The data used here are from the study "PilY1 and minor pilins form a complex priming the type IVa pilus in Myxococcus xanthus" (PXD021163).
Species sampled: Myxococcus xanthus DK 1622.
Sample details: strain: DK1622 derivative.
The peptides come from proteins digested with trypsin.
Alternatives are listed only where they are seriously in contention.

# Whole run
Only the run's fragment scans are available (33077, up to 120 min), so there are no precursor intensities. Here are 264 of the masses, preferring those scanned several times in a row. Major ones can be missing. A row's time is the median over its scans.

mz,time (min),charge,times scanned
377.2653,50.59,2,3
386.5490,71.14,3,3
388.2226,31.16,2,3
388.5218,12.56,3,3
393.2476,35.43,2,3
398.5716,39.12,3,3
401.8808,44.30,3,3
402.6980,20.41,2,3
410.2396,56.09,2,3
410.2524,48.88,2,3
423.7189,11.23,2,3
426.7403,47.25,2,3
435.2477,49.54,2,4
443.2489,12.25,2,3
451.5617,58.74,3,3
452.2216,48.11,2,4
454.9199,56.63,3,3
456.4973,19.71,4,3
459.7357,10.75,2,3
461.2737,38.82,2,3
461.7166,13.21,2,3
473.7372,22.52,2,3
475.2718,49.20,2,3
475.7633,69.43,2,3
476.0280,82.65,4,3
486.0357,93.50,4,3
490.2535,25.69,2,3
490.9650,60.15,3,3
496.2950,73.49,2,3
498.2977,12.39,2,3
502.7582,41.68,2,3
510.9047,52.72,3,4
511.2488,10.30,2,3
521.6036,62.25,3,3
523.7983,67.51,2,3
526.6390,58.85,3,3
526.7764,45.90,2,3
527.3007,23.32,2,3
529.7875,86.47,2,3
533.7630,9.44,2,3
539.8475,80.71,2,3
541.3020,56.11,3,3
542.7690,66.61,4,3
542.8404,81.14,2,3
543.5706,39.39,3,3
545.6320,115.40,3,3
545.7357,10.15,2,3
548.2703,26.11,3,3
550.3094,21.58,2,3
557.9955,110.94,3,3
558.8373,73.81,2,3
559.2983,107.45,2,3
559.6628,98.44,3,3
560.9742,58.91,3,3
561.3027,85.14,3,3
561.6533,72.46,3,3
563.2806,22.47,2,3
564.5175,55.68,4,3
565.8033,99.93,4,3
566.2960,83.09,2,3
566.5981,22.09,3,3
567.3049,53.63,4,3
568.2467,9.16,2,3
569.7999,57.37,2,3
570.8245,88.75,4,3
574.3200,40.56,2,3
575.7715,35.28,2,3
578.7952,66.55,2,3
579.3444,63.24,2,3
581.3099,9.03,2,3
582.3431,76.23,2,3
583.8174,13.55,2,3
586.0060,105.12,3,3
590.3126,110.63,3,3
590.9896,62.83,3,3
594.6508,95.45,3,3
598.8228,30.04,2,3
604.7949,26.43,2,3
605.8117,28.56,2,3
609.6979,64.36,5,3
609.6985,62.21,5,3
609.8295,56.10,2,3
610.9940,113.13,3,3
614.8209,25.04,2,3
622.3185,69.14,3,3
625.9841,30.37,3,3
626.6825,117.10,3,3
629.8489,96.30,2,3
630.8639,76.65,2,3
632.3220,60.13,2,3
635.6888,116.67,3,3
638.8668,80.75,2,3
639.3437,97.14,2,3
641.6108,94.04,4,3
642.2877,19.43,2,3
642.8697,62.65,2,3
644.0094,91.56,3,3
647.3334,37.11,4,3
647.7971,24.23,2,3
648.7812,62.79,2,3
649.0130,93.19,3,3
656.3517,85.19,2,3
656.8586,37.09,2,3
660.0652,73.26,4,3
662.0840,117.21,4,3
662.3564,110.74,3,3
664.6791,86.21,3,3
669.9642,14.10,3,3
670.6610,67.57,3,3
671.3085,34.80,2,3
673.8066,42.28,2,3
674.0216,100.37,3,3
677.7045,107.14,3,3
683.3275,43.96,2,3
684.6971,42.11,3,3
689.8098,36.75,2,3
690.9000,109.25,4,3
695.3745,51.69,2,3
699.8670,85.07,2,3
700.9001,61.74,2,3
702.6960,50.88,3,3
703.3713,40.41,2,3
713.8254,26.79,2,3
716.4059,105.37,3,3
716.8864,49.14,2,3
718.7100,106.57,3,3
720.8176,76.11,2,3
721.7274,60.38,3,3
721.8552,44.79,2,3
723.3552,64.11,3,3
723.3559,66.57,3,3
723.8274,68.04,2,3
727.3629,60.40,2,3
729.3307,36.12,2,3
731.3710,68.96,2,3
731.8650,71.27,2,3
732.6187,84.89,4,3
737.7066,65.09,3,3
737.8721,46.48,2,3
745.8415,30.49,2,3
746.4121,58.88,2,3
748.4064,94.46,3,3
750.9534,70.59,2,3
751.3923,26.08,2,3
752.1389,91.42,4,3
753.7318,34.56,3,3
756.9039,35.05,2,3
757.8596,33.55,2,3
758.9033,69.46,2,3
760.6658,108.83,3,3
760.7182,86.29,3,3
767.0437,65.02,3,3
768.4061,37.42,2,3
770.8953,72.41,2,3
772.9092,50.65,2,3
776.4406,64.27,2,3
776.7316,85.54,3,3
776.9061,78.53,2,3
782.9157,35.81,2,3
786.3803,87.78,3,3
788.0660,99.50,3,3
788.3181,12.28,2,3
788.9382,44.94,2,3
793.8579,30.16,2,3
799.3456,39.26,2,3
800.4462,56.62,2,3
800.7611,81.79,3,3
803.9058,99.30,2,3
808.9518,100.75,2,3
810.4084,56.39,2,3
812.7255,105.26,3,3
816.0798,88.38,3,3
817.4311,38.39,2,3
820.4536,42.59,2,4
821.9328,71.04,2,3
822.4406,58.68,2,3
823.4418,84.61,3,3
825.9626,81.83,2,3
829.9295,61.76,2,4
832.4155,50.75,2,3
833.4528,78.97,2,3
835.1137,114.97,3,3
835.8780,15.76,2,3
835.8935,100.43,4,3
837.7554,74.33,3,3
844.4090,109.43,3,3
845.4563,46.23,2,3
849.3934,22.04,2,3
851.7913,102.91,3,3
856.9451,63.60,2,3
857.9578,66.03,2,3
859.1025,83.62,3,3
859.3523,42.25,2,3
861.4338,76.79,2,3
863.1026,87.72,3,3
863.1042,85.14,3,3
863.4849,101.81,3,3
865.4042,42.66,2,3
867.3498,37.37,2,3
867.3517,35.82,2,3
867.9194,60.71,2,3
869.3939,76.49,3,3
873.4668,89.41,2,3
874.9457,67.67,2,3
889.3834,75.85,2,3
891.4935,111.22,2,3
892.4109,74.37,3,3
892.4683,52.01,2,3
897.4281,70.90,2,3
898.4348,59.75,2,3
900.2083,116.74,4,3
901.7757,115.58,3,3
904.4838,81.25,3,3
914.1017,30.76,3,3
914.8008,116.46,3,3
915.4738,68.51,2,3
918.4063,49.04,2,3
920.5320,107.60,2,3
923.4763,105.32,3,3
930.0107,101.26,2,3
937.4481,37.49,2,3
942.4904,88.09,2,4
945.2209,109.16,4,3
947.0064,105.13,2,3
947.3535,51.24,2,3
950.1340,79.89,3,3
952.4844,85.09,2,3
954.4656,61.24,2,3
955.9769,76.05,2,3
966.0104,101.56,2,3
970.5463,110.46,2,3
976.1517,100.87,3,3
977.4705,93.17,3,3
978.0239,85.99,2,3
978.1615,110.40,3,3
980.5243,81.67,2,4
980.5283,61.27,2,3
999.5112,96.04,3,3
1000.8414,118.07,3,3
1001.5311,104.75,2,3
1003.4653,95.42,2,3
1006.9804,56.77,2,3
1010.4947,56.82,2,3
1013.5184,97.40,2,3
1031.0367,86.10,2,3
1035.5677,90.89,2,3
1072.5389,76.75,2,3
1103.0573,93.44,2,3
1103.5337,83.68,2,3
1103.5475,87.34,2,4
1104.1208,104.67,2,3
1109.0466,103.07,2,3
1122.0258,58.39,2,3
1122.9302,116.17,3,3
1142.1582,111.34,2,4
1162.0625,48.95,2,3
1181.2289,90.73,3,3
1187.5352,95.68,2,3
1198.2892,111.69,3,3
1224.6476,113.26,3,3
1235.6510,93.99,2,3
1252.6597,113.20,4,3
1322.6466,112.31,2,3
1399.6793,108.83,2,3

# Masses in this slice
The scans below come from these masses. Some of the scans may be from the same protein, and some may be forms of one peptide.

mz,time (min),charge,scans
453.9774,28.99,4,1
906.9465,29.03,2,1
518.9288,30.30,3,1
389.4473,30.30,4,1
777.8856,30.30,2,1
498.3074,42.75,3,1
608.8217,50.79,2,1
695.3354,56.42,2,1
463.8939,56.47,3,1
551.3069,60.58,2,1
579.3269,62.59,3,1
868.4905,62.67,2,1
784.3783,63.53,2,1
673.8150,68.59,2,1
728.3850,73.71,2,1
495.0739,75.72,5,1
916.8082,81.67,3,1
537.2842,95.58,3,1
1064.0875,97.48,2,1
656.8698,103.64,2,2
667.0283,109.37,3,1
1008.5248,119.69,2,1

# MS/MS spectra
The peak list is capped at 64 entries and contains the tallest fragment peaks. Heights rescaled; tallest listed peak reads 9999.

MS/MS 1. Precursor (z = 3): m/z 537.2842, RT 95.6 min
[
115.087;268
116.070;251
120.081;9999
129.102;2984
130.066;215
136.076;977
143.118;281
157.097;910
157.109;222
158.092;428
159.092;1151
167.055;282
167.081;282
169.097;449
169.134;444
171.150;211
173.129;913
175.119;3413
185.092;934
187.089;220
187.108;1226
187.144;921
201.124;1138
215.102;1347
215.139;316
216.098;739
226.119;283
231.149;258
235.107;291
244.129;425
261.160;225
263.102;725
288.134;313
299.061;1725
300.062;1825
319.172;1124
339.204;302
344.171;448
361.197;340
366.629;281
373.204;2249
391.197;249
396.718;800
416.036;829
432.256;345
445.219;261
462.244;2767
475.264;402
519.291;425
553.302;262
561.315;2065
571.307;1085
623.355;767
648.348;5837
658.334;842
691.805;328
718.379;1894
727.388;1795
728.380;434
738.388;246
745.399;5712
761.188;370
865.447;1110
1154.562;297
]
Marked peaks: y1 175.119; y2 361.197; y3 462.244; y4 561.315; y5 648.348; y6 745.399; y6++ 373.204; y9 1154.562; b2 215.102; b5 571.307; b6 718.379; b7 865.447; y1-H2O 157.109; y1-NH3 158.092; y2-NH3 344.171; y3-NH3 445.219; y6-H2O 727.388; y6-NH3 728.380; b5-H2O 553.302; a2 187.108; int PS-CO 157.097; int PS-H2O 167.081; int VT-CO 173.129; int PS 185.092; int VT 201.124; int DF-CO 235.107; int KD 244.129; int DF 263.102; int TW 288.134; int KDF 391.197; imm F 120.081; imm W 159.092
Peptide: VDLKDFFPSVTWR
Chance of being right: 99%

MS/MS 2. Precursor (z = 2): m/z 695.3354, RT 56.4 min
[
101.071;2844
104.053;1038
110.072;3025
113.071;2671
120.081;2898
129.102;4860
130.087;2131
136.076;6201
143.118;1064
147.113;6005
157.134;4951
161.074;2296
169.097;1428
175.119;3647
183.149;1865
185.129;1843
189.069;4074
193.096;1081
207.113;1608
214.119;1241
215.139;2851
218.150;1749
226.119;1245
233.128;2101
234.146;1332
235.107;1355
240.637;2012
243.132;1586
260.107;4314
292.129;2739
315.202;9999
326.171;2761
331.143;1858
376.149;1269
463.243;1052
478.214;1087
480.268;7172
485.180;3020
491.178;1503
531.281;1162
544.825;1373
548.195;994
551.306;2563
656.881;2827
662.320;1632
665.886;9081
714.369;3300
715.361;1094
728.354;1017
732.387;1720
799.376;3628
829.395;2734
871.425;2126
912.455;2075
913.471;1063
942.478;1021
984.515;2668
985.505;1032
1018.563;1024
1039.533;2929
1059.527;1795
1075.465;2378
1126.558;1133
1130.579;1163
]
Marked peaks: y1 147.113; y2 218.150; y3 315.202; y5 531.281; y6 662.320; y7 799.376; y8 912.455; y9 1059.527; b2 189.069; b3 260.107; b4 331.143; b5 478.214; b7 728.354; b10 1075.465; y1-H2O 129.102; y1-NH3 130.087; a2 161.074; int HMTD 485.180; imm M 104.053; imm H 110.072; imm F 120.081
Peptide: GMAAFIHMTDPAK
Chance of being right: 99%

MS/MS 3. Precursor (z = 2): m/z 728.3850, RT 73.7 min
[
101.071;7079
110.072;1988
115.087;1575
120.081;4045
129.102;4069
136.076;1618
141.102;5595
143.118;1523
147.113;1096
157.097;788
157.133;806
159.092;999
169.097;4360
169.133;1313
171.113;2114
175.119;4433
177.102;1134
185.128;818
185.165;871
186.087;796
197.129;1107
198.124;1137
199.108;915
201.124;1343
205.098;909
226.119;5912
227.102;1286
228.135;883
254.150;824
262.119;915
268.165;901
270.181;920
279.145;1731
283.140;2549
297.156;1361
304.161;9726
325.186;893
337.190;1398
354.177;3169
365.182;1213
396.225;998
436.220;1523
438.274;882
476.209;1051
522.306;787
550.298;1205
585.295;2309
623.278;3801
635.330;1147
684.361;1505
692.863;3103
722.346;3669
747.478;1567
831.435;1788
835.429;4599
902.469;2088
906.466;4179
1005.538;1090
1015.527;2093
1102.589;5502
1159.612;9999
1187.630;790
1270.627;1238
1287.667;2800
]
Marked peaks: y1 175.119; y2 304.161; y4 476.209; y5 623.278; y6 722.346; y7 835.429; y8 906.466; y9 1005.538; y10 1102.589; y11 1159.612; y12 1287.667; y13++ 692.863; b2 169.097; b3 297.156; b4 354.177; b6 550.298; y12-H2O++ 635.330; b3-H2O 279.145; a2 141.102; a6 522.306; int VA-CO 143.118; int AL-CO 157.133; int PV-CO 169.133; int VA 171.113; int FG-CO 177.102; int AL 185.128; int QG 186.087; int PV 197.129; int PQ-CO 198.124; int FG 205.098; int PQ 226.119; int GPV 254.150; int PVA 268.165; int PQG 283.140; int GPVA 325.186; imm Q 101.071; imm F 120.081
Peptide: APQGPVALVFGDER
Chance of being right: 99%

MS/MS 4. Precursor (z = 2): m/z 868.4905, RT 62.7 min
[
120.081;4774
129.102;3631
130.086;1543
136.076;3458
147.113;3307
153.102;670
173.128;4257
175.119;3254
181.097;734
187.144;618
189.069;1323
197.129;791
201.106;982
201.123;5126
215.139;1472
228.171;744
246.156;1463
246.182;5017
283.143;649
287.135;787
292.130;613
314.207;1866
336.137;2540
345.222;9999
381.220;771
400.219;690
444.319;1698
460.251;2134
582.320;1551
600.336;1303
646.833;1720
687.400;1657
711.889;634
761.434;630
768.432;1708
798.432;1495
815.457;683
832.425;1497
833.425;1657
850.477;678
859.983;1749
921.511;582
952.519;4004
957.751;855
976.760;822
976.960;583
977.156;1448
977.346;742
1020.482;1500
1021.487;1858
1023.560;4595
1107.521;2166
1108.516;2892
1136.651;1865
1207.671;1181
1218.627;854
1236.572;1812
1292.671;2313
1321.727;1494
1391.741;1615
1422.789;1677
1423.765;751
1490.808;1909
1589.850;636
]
Marked peaks: y1 147.113; y2 246.182; y4 444.319; y7 687.400; y8 815.457; y9 952.519; y10 1023.560; y11 1136.651; y12 1207.671; y13 1321.727; y14 1422.789; y14++ 711.889; y15++ 768.432; b2 201.123; b3 314.207; b6 600.336; b9 921.511; b13 1292.671; b13++ 646.833; b14 1391.741; b15 1490.808; b16 1589.850; y1-H2O 129.102; y1-NH3 130.086; y2-H2O 228.171; y8-NH3 798.432; b6-H2O 582.320; a2 173.128; parent-NH3++ 859.983; int LT-CO 187.144; int LT-H2O 197.129; int LT 215.139; int TNA 287.135; int LTNA 400.219
Peptide: SILTNALAHQGADVVVK
Chance of being right: 99%

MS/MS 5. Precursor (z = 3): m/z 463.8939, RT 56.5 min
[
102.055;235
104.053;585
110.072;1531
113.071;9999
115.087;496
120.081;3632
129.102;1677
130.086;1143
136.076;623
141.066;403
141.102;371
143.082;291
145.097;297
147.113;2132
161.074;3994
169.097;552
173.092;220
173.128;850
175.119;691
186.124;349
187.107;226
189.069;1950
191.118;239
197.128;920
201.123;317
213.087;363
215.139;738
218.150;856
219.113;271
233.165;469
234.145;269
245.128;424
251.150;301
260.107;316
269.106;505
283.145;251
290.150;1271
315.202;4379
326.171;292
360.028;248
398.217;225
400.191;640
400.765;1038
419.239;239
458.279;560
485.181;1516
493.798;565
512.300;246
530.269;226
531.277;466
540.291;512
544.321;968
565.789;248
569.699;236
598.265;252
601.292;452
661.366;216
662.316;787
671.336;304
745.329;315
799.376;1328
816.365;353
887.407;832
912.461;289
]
The same neutral mass as scan 2, at another charge and at about the same time. Shared peaks include that scan's b3, y1, y2, y3, y5, y6, y7 and y8.
Marked peaks: y1 147.113; y2 218.150; y3 315.202; y5 531.277; y6 662.316; y7 799.376; y7++ 400.191; y8 912.461; y9++ 530.269; y10++ 565.789; b2 189.069; b3 260.107; y1-H2O 129.102; y1-NH3 130.086; y2-NH3 201.123; a2 161.074; int AA-CO 115.087; int PA-CO 141.102; int AA 143.082; int PA 169.097; int AF-CO 191.118; int DP 213.087; int AF 219.113; int IH 251.150; int HM 269.106; int AAF 290.150; int FIH 398.217; int HMTD 485.181; imm M 104.053; imm H 110.072; imm F 120.081
Peptide: GMAAFIHMTDPAK
Chance of being right: 99%

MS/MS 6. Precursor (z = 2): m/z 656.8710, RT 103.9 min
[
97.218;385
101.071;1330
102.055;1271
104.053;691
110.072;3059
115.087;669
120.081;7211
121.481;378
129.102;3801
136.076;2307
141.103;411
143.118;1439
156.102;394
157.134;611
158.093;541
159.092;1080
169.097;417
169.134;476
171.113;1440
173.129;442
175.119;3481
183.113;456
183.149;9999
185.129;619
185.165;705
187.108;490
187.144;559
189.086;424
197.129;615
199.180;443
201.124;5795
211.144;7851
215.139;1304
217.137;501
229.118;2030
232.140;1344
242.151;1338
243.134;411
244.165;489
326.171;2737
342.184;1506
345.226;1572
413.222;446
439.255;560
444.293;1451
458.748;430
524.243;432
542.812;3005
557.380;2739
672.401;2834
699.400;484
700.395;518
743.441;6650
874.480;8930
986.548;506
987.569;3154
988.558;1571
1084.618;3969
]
Marked peaks: y1 175.119; y2 232.140; y3 345.226; y4 444.293; y5 557.380; y6 672.401; y7 743.441; y8 874.480; y9 987.569; y10 1084.618; y10++ 542.812; b2 229.118; b3 326.171; b4 439.255; y1-NH3 158.093; a2 201.124; int IG-CO 143.118; int IG 171.113; int LP-CO 183.149; int LP 211.144; int PLM 342.184; int PLMA 413.222; imm M 104.053
Peptide: DLPLMADLVIGR
Chance of being right: 99%

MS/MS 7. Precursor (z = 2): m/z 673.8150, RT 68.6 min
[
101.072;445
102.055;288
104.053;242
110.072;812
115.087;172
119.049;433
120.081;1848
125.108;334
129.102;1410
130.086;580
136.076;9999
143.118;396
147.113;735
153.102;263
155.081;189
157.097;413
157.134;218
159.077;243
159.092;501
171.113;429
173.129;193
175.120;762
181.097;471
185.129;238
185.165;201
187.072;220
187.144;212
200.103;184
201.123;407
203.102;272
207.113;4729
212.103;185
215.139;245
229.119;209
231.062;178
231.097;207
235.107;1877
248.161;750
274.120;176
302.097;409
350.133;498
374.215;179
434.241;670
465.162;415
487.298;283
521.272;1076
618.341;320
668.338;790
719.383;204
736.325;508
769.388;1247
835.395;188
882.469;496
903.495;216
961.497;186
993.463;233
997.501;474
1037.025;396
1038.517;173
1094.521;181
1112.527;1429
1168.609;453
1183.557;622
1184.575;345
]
Marked peaks: y1 147.113; y2 248.161; y3 434.241; y4 521.272; y5 668.338; y6 769.388; y7 882.469; y8 997.501; y9 1112.527; y10 1183.557; b2 235.107; b3 350.133; b4 465.162; y1-H2O 129.102; y1-NH3 130.086; y9-H2O 1094.521; a2 207.113; int AD-CO 159.077; int AD 187.072; int LT-CO 187.144; int DL-CO 201.123; int LT 215.139; int DL 229.119; int DD 231.062; int SW 274.120; int ADD 302.097; imm F 120.081; imm Y 136.076; imm W 159.092
Peptide: YADDLTFSWTK
Chance of being right: 99%

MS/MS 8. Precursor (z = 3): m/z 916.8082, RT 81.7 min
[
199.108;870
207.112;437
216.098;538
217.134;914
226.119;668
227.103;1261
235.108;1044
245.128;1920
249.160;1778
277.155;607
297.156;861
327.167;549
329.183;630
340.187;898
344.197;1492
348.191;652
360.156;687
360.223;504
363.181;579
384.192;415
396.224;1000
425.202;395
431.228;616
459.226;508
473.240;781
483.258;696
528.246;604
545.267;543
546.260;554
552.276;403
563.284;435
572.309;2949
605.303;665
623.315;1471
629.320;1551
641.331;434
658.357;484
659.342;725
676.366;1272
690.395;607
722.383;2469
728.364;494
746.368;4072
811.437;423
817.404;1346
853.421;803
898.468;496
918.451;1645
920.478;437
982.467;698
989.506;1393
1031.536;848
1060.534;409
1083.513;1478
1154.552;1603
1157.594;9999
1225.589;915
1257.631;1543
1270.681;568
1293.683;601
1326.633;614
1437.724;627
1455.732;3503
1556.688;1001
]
Marked peaks: y4 360.223; y8 746.368; y9 817.404; y10 918.451; y11 1031.536; y13 1257.631; y13++ 629.320; y15 1455.732; y15++ 728.364; b4 473.240; b5 572.309; b8 811.437; b9 898.468; b13 1293.683; y15-H2O 1437.724; b7-H2O 722.383; int PQA 297.156; int PAAS 327.167; int PEL 340.187; int PFV 344.197; int DPF 360.156; int PQAV 396.224; int PTPE 425.202; int DPFV 459.226; int PAASPQ 552.276
Peptide: LDPFVPAASPQAVPTPELTAPSSDAAAK
Chance of being right: 90%
Apparently also in the isolation window: YLDDTAATETFLEGMR, 2+, precursor 916.92. Ions: b2 277.155; y3 363.181; y7 853.421; y8 982.467; y9 1083.513; y10 1154.552; y11 1225.589; y12 1326.633; y14 1556.688

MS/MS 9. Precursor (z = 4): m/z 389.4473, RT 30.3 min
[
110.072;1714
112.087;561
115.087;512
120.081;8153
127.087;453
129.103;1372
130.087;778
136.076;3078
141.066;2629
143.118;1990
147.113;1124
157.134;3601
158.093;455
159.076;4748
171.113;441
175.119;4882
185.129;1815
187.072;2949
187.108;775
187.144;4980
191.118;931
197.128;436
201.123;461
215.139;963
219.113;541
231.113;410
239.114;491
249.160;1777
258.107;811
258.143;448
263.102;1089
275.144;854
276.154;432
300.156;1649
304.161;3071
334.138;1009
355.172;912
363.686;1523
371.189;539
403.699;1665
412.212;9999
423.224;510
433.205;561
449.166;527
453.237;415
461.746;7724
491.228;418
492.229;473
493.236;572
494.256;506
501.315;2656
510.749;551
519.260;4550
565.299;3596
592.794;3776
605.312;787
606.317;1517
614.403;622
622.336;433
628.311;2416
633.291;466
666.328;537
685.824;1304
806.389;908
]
Marked peaks: y1 175.119; y2 304.161; y3 433.205; y5++ 363.686; y6++ 412.212; y6+++ 275.144; y7++ 461.746; y8++ 519.260; y9++ 592.794; y10++ 628.311; y11++ 685.824; b2 185.129; b3 300.156; b4 371.189; b6 633.291; y1-NH3 158.093; y5-NH3++ 355.172; y6-NH3 806.389; y6-NH3++ 403.699; y7-NH3++ 453.237; y8-NH3++ 510.749; a2 157.134; int AD-CO 159.076; int AD 187.072; int AF-CO 191.118; int VP 197.128; int AF 219.113; int ADA 258.107; int FD 263.102; int DAF 334.138; int DAFD 449.166; imm H 110.072; imm R-NH3 112.087; imm F 120.081
Peptide: LADAFDVPHREER
Chance of being right: 99%

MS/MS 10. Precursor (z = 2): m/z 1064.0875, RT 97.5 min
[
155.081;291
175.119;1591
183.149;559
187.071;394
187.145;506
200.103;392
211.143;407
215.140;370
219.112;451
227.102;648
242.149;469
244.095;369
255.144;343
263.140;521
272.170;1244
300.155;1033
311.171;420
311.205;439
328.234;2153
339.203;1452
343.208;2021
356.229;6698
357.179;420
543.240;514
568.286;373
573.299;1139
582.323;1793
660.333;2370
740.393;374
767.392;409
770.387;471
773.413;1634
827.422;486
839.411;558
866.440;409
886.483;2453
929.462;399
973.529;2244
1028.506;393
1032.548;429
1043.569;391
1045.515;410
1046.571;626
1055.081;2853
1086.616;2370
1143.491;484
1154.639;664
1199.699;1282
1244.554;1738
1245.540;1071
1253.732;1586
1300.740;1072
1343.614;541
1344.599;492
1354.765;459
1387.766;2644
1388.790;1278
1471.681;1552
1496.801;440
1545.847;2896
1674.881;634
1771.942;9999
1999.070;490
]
Marked peaks: y1 175.119; y2 272.170; y3 343.208; y5 573.299; y6 660.333; y7 773.413; y9 973.529; y10 1086.616; y11 1199.699; y12 1300.740; y13 1387.766; y15 1545.847; y16 1674.881; y17 1771.942; y20 1999.070; b4 356.229; b6 582.323; b8 740.393; b9 827.422; b12 1154.639; b14 1354.765; y2-NH3 255.144; b4-NH3 339.203; a4 328.234; parent-H2O++ 1055.081; int LP-CO 183.149; int EG 187.071; int TL-CO 187.145; int LP 211.143; int TL 215.140; int PE 227.102
Peptide: KGGLPEGTSTLLSLLSTEAPR
Chance of being right: 99%

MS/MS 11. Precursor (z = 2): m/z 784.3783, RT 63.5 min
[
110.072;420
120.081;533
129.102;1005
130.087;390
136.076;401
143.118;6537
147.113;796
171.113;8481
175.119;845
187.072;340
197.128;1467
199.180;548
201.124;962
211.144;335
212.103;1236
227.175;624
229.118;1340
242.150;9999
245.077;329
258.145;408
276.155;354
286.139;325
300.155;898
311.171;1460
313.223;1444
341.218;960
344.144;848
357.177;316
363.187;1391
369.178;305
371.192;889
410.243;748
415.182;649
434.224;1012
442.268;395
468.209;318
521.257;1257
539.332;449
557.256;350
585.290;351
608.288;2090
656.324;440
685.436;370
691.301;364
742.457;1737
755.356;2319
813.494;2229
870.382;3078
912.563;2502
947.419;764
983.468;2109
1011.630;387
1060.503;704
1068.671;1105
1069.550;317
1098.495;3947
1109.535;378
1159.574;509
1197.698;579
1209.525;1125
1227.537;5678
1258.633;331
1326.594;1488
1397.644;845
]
Marked peaks: y1 147.113; y2 276.155; y3 363.187; y4 434.224; y5 521.257; y6 608.288; y7 755.356; y8 870.382; y9 983.468; y10 1098.495; y11 1227.537; y12 1326.594; y13 1397.644; b2 171.113; b3 242.150; b4 341.218; b6 585.290; y1-H2O 129.102; y1-NH3 130.087; y2-H2O 258.145; y7-H2O++ 369.178; y11-H2O 1209.525; a2 143.118; a4 313.223; int VE-CO 201.124; int VE 229.118; int ED 245.077; int AVE 300.155; int VED 344.144; int AVED 415.182; imm F 120.081
Peptide: GLAVEDLDFSSASEK
Chance of being right: 99%
Apparently also in the isolation window: PNVVVIGAQWGDEGK, 2+, precursor 784.91. Ions: b2 212.103; b3 311.171; b4 410.243; y6 691.301; y9 947.419; y10 1060.503; y11 1159.574

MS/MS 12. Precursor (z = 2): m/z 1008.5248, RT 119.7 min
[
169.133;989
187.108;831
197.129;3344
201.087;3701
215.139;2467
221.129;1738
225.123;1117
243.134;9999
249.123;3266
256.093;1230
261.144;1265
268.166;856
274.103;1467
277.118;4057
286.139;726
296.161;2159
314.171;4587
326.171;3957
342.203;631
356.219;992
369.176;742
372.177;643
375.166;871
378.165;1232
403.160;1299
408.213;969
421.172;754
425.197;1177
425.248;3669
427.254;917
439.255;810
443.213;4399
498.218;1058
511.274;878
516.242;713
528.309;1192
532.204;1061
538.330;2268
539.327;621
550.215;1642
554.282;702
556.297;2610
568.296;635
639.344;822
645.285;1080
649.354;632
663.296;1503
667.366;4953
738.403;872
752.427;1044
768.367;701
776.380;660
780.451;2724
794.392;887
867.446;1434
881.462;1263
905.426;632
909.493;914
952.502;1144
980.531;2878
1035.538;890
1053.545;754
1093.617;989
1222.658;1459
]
Marked peaks: y2 261.144; y3 408.213; y7 794.392; b2 243.134; b3 314.171; b4 443.213; b5 556.297; b8 881.462; b9 980.531; b10 1093.617; b11 1222.658; y6-H2O 663.296; y7-H2O 776.380; y8-H2O 905.426; b2-H2O 225.123; b3-H2O 296.161; a2 215.139; int GDT-H2O 256.093; int GDT 274.103; int LGD 286.139; int PVE 326.171; int EVL 342.203; int LEL 356.219; int TFE 378.165; int GDTF 421.172; int LAEL 427.254; int ELPV 439.255; int PVEVLE 667.366
Peptide: ELAELPVEVLELGDTFEL
Chance of being right: 99%

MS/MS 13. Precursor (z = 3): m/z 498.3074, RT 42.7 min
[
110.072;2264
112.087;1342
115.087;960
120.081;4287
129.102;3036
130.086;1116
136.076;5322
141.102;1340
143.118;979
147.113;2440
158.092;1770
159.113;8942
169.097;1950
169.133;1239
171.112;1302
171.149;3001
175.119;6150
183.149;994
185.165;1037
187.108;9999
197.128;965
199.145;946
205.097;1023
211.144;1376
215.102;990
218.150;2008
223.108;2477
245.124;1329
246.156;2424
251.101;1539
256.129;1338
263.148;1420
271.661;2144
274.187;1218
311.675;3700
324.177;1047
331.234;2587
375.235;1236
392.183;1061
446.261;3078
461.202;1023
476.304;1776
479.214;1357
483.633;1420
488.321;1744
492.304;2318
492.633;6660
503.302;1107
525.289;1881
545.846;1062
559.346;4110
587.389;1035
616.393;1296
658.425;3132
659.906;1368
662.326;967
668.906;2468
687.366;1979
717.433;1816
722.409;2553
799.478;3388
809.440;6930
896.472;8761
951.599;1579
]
Marked peaks: y1 175.119; y3 375.235; y4 488.321; y5 587.389; y6 658.425; y9 951.599; y9++ 476.304; y12++ 668.906; b4++ 271.661; b9++ 503.302; b12++ 659.906; y1-NH3 158.092; y2-NH3 245.124; y10-NH3++ 545.846; b4-NH3 525.289; b4-NH3++ 263.148; b5-NH3++ 311.675; parent-H2O+++ 492.304; parent-NH3+++ 492.633; imm R-NH3 112.087
Peptide: RTQRPPVAVLLSR
Chance of being right: 99%

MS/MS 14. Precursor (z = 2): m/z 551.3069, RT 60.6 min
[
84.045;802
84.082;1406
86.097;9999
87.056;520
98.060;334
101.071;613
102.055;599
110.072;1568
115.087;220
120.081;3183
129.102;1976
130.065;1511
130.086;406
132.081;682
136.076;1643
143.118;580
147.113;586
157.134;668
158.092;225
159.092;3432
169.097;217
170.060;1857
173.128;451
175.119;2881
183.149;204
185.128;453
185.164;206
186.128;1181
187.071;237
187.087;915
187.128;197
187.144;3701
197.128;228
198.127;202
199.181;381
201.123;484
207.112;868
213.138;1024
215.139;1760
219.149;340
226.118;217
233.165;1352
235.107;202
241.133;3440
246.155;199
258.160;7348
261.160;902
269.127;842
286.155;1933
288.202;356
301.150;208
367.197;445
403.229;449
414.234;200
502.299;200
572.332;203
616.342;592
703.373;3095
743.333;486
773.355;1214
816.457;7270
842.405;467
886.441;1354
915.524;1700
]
Marked peaks: y1 175.119; y3 403.229; y4 502.299; y5 616.342; y6 703.373; y7 816.457; y8 915.524; b2 286.155; y1-NH3 158.092; a2 258.160; int LS-CO 173.128; int LS 201.123; int SNV 301.150; int VLSN 414.234; imm E-H2O 84.045; imm L/I 86.097; imm N 87.056; imm E 102.055; imm W 159.092
Peptide: WVLSNVVER
Chance of being right: 99%

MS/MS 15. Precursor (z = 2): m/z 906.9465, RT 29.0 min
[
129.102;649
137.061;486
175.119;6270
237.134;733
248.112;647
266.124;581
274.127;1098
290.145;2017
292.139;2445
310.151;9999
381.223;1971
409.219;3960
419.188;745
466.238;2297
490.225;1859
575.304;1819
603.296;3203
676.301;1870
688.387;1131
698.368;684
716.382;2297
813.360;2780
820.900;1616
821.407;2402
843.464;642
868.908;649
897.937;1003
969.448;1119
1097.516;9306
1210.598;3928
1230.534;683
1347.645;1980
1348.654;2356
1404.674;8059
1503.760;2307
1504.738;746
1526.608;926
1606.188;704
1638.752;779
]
Marked peaks: y1 175.119; y2 290.145; y3 419.188; y4 490.225; y5 676.301; y6 813.360; y8 969.448; y10 1097.516; y11 1210.598; y12 1347.645; y13 1404.674; y14 1503.760; y15++ 820.900; b3 310.151; b4 409.219; b5 466.238; b6 603.296; b7 716.382; b16 1638.752; b3-H2O 292.139; b7-H2O 698.368; a4 381.223; a6 575.304; a7 688.387; parent-H2O++ 897.937; int HV 237.134; y15++ isotope 821.407; y12 isotope 1348.654
Peptide: ATHVGHLGAGVHWAEDR
Chance of being right: 99%

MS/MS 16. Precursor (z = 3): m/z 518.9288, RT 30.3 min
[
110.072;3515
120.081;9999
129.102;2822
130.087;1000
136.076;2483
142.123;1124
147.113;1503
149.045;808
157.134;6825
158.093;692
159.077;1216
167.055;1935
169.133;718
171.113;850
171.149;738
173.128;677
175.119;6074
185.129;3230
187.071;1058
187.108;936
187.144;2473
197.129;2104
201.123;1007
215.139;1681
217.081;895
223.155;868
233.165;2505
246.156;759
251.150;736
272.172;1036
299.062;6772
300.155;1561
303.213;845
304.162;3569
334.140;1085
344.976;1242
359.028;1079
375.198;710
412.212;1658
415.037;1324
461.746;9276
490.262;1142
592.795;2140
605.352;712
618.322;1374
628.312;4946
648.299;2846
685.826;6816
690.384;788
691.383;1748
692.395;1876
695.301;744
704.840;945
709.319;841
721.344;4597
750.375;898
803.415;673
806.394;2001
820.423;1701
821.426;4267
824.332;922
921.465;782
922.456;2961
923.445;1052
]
The same neutral mass as scan 9, at another charge and at about the same time. The peaks in common include scan 9's b3, y1, y2, y6++, y7++, y9++, y10++ and y11++.
Marked peaks: y1 175.119; y2 304.162; y6++ 412.212; y7++ 461.746; y9++ 592.795; y10++ 628.312; y11++ 685.826; y12++ 721.344; b2 185.129; b3 300.155; y1-NH3 158.093; y6-NH3 806.394; a2 157.134; int AD-CO 159.077; int VP-CO 169.133; int AD 187.071; int VP 197.129; int DAF 334.140; imm H 110.072; imm F 120.081
Peptide: LADAFDVPHREER
Chance of being right: 99%

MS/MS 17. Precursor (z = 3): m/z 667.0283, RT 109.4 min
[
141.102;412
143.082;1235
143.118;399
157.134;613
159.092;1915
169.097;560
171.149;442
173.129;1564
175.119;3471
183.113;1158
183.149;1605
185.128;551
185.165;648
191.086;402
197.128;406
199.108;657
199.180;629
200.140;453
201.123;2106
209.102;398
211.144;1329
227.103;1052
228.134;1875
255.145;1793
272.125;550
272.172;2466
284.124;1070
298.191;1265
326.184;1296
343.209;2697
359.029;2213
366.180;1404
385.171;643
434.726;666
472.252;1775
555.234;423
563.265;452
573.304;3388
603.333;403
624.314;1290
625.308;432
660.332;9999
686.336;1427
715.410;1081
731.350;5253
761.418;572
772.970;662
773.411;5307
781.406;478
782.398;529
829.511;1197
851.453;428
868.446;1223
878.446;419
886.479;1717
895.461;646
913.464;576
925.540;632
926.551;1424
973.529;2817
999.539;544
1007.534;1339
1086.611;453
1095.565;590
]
Against scan 10, the neutral mass is about 128.10 Da lighter. The peaks in common include that scan's y1, y2, y3, y5, y6, y7, y9 and y10. Moved by the same mass: scan 10's b4 to 228.134 (b3 here).
Marked peaks: y1 175.119; y2 272.172; y3 343.209; y4 472.252; y5 573.304; y6 660.332; y7 773.411; y9 973.529; y10 1086.611; y17++ 886.479; b3 228.134; b10 913.464; y2-NH3 255.145; y3-NH3 326.184; b10-H2O 895.461; b12-H2O 1095.565; a3 200.140; int AP-CO 141.102; int AP 169.097; int LS-CO 173.129; int LS-H2O 183.113; int LP-CO 183.149; int PE-CO 199.108; int LS 201.123; int LP 211.144; int PE 227.103; int PEG 284.124; int PEGT 385.171
Peptide: GGLPEGTSTLLSLLSTEAPR
Chance of being right: 99%

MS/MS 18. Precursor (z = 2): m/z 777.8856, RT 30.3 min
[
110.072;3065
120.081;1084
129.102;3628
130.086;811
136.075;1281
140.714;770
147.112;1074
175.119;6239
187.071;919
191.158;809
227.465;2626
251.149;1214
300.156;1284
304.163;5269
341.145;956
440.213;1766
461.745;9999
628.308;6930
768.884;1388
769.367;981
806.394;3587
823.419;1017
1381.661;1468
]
The same neutral mass as scan 9, at another charge and at about the same time. The peaks in common include scan 9's b3, y1, y2, y7++ and y10++.
Marked peaks: y1 175.119; y2 304.163; y6 823.419; y7++ 461.745; y10++ 628.308; b3 300.156; y6-NH3 806.394; parent-H2O++ 768.884; parent-NH3++ 769.367; int AD 187.071; imm H 110.072; imm F 120.081
Peptide: LADAFDVPHREER
Chance of being right: 90%

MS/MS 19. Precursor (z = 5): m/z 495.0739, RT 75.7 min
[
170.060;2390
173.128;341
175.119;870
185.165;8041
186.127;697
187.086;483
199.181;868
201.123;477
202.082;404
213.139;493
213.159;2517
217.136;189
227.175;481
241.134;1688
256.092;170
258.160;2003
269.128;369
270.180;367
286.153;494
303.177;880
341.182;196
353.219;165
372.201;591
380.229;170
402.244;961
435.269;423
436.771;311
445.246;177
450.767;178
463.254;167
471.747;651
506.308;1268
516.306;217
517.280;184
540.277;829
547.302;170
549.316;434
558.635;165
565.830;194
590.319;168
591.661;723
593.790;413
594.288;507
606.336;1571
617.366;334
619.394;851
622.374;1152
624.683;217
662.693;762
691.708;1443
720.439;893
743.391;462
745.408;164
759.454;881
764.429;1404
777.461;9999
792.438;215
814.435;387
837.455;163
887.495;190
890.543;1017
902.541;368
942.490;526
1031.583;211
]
Marked peaks: y1 175.119; y3 303.177; y4 402.244; y5 549.316; y6 606.336; y7 743.391; y7++ 372.201; y8 814.435; y10 942.490; y10++ 471.747; y11++ 540.277; y16++ 837.455; y16+++ 558.635; y17+++ 591.661; y18+++ 624.683; y19+++ 662.693; y20+++ 691.708; b2 286.153; y15-NH3++ 764.429; b10-NH3++ 590.319; a2 258.160
Peptide: WVLSNVVERLPVHGAAHGFVAGR
Chance of being right: 99%

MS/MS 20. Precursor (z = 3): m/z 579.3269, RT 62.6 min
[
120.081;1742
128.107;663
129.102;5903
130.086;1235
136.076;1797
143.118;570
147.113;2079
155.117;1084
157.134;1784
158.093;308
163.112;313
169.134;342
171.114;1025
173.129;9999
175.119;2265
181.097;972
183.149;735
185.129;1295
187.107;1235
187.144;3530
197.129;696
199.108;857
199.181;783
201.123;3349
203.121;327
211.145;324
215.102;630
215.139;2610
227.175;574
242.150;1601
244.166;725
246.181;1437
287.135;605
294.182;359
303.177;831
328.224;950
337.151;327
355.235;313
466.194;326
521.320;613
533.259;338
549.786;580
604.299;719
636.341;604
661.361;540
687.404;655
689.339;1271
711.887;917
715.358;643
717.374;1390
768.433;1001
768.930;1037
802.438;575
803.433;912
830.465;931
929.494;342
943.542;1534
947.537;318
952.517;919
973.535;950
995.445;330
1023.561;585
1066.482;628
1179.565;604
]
Same neutral mass as scan 4, in a different charge state and at about the same time. Recurring here: that scan's b2, y1, y2, y7, y9, y10, y14++ and y15++.
Marked peaks: y1 147.113; y2 246.181; y3++ 173.129; y7 687.404; y9 952.517; y10 1023.561; y13++ 661.361; y14++ 711.887; y15++ 768.433; b2 201.123; y1-H2O 129.102; y1-NH3 130.086; y3-NH3 328.224; int TNA 287.135; y15++ isotope 768.930
Peptide: SILTNALAHQGADVVVK
Chance of being right: 99%
Apparently also in the isolation window: TLLLLASDSPK, 2+, precursor 579.34. Ions: b2 215.139; y2 244.166; y5 533.259; y7 717.374; y8 830.465; y9 943.542

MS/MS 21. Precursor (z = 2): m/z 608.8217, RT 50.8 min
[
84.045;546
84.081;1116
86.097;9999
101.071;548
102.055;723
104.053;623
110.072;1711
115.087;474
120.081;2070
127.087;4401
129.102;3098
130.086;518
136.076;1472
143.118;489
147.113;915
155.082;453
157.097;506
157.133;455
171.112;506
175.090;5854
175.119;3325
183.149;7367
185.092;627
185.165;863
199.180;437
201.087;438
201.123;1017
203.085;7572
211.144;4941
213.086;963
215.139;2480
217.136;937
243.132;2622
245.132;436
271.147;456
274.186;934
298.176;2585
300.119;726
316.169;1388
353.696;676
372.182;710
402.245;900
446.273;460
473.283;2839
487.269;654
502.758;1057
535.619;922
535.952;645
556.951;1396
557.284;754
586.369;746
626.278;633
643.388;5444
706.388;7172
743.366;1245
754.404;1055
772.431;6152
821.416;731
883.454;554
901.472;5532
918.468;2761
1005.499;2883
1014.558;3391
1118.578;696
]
Marked peaks: y1 175.119; y2 274.186; y3 402.245; y4 473.283; y5 586.369; y6 643.388; y7 772.431; y8 901.472; y9 1014.558; b2 203.085; b3 316.169; a2 175.090; int GL-CO 143.118; int GL 171.112; int LE-CO 215.139; int ML-CO 217.136; int LE 243.132; int ML 245.132; imm E-H2O 84.045; imm L/I 86.097; imm Q 101.071; imm E 102.055; imm M 104.053
Peptide: AMLEEGLAQVR
Chance of being right: 99%

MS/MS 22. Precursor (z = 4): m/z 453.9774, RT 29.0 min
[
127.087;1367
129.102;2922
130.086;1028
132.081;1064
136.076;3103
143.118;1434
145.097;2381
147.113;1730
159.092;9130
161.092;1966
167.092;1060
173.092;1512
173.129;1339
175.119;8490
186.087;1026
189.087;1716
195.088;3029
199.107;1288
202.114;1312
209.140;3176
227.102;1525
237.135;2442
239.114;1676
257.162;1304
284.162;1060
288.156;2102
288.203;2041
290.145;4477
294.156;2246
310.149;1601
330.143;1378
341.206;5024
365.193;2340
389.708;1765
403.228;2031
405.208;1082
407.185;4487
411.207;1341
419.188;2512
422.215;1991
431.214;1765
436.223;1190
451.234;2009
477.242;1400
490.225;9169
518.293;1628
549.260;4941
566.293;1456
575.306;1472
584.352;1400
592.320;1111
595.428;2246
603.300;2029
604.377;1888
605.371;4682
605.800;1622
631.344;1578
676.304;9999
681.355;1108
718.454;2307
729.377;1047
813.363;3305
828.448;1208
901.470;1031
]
The same neutral mass as scan 15, at another charge and at about the same time. Shared peaks include that scan's b3, b6, y1, y2, y3, y4, y5 and y6.
Marked peaks: y1 175.119; y2 290.145; y3 419.188; y4 490.225; y5 676.304; y6 813.363; y6++ 407.185; y10++ 549.260; y11++ 605.800; b2 173.092; b3 310.149; b6 603.300; b10 901.470; b10++ 451.234; y5-NH3++ 330.143; a2 145.097; a6 575.306; int GH-CO 167.092; int GAG 186.087; int GH 195.088; int HV-CO 209.140; int HV 237.135; int TH 239.114; int HVG 294.156; int GHLG 365.193; int HVGH 431.214; imm W 159.092
Peptide: ATHVGHLGAGVHWAEDR
Chance of being right: 99%

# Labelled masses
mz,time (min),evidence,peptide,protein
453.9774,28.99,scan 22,ATHVGHLGAGVHWAEDR,Retron Mx162 reverse transcriptase (P23072)
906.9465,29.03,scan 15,ATHVGHLGAGVHWAEDR,Retron Mx162 reverse transcriptase (P23072)
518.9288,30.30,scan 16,LADAFDVPHREER,Retron Mx162 reverse transcriptase (P23072)
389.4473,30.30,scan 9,LADAFDVPHREER,Retron Mx162 reverse transcriptase (P23072)
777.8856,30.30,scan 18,LADAFDVPHREER,Retron Mx162 reverse transcriptase (P23072)
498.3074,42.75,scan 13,RTQRPPVAVLLSR,Retron Mx162 reverse transcriptase (P23072)
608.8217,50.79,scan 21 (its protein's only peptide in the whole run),AMLEEGLAQVR,Conserved domain protein (Q1D953) (rests on one peptide)
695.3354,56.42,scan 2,GMAAFIHMTDPAK,Retron Mx162 reverse transcriptase (P23072)
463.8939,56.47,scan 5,GMAAFIHMTDPAK,Retron Mx162 reverse transcriptase (P23072)
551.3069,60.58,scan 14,WVLSNVVER,Retron Mx162 reverse transcriptase (P23072)
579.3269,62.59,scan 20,SILTNALAHQGADVVVK,Retron Mx162 reverse transcriptase (P23072)
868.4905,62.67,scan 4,SILTNALAHQGADVVVK,Retron Mx162 reverse transcriptase (P23072)
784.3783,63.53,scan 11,GLAVEDLDFSSASEK,Retron Mx162 reverse transcriptase (P23072)
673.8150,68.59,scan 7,YADDLTFSWTK,Retron Mx162 reverse transcriptase (P23072)
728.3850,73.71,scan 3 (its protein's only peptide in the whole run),APQGPVALVFGDER,"RNA methyltransferase, TrmH family (Q1D9N7) (rests on one peptide)"
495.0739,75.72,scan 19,WVLSNVVERLPVHGAAHGFVAGR,Retron Mx162 reverse transcriptase (P23072)
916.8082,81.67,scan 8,LDPFVPAASPQAVPTPELTAPSSDAAAK,Retron Mx162 reverse transcriptase (P23072)
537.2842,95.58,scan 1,VDLKDFFPSVTWR,Retron Mx162 reverse transcriptase (P23072)
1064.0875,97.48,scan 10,KGGLPEGTSTLLSLLSTEAPR,a variant or close relative of Retron Mx162 reverse transcriptase (P23072)
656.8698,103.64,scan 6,DLPLMADLVIGR,cAMP phosphodiesterases class-II (Q1D8V3)
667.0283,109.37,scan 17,GGLPEGTSTLLSLLSTEAPR,a variant or close relative of Retron Mx162 reverse transcriptase (P23072)
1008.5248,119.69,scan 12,ELAELPVEVLELGDTFEL,cAMP phosphodiesterases class-II (Q1D8V3)

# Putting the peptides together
- Scans 1, 2, 4, 5, 7, 8, 9, 10, 11, 13, 14, 15, 16, 17, 18, 19, 20 and 22: 13 peptides of Retron Mx162 reverse transcriptase (P23072) or of its close relatives.
- Scans 6 and 12: 2 peptides of cAMP phosphodiesterases class-II (MXAN_2703, Q1D8V3). These scans cover residues 61-72 and 234-251 of its 251 residues.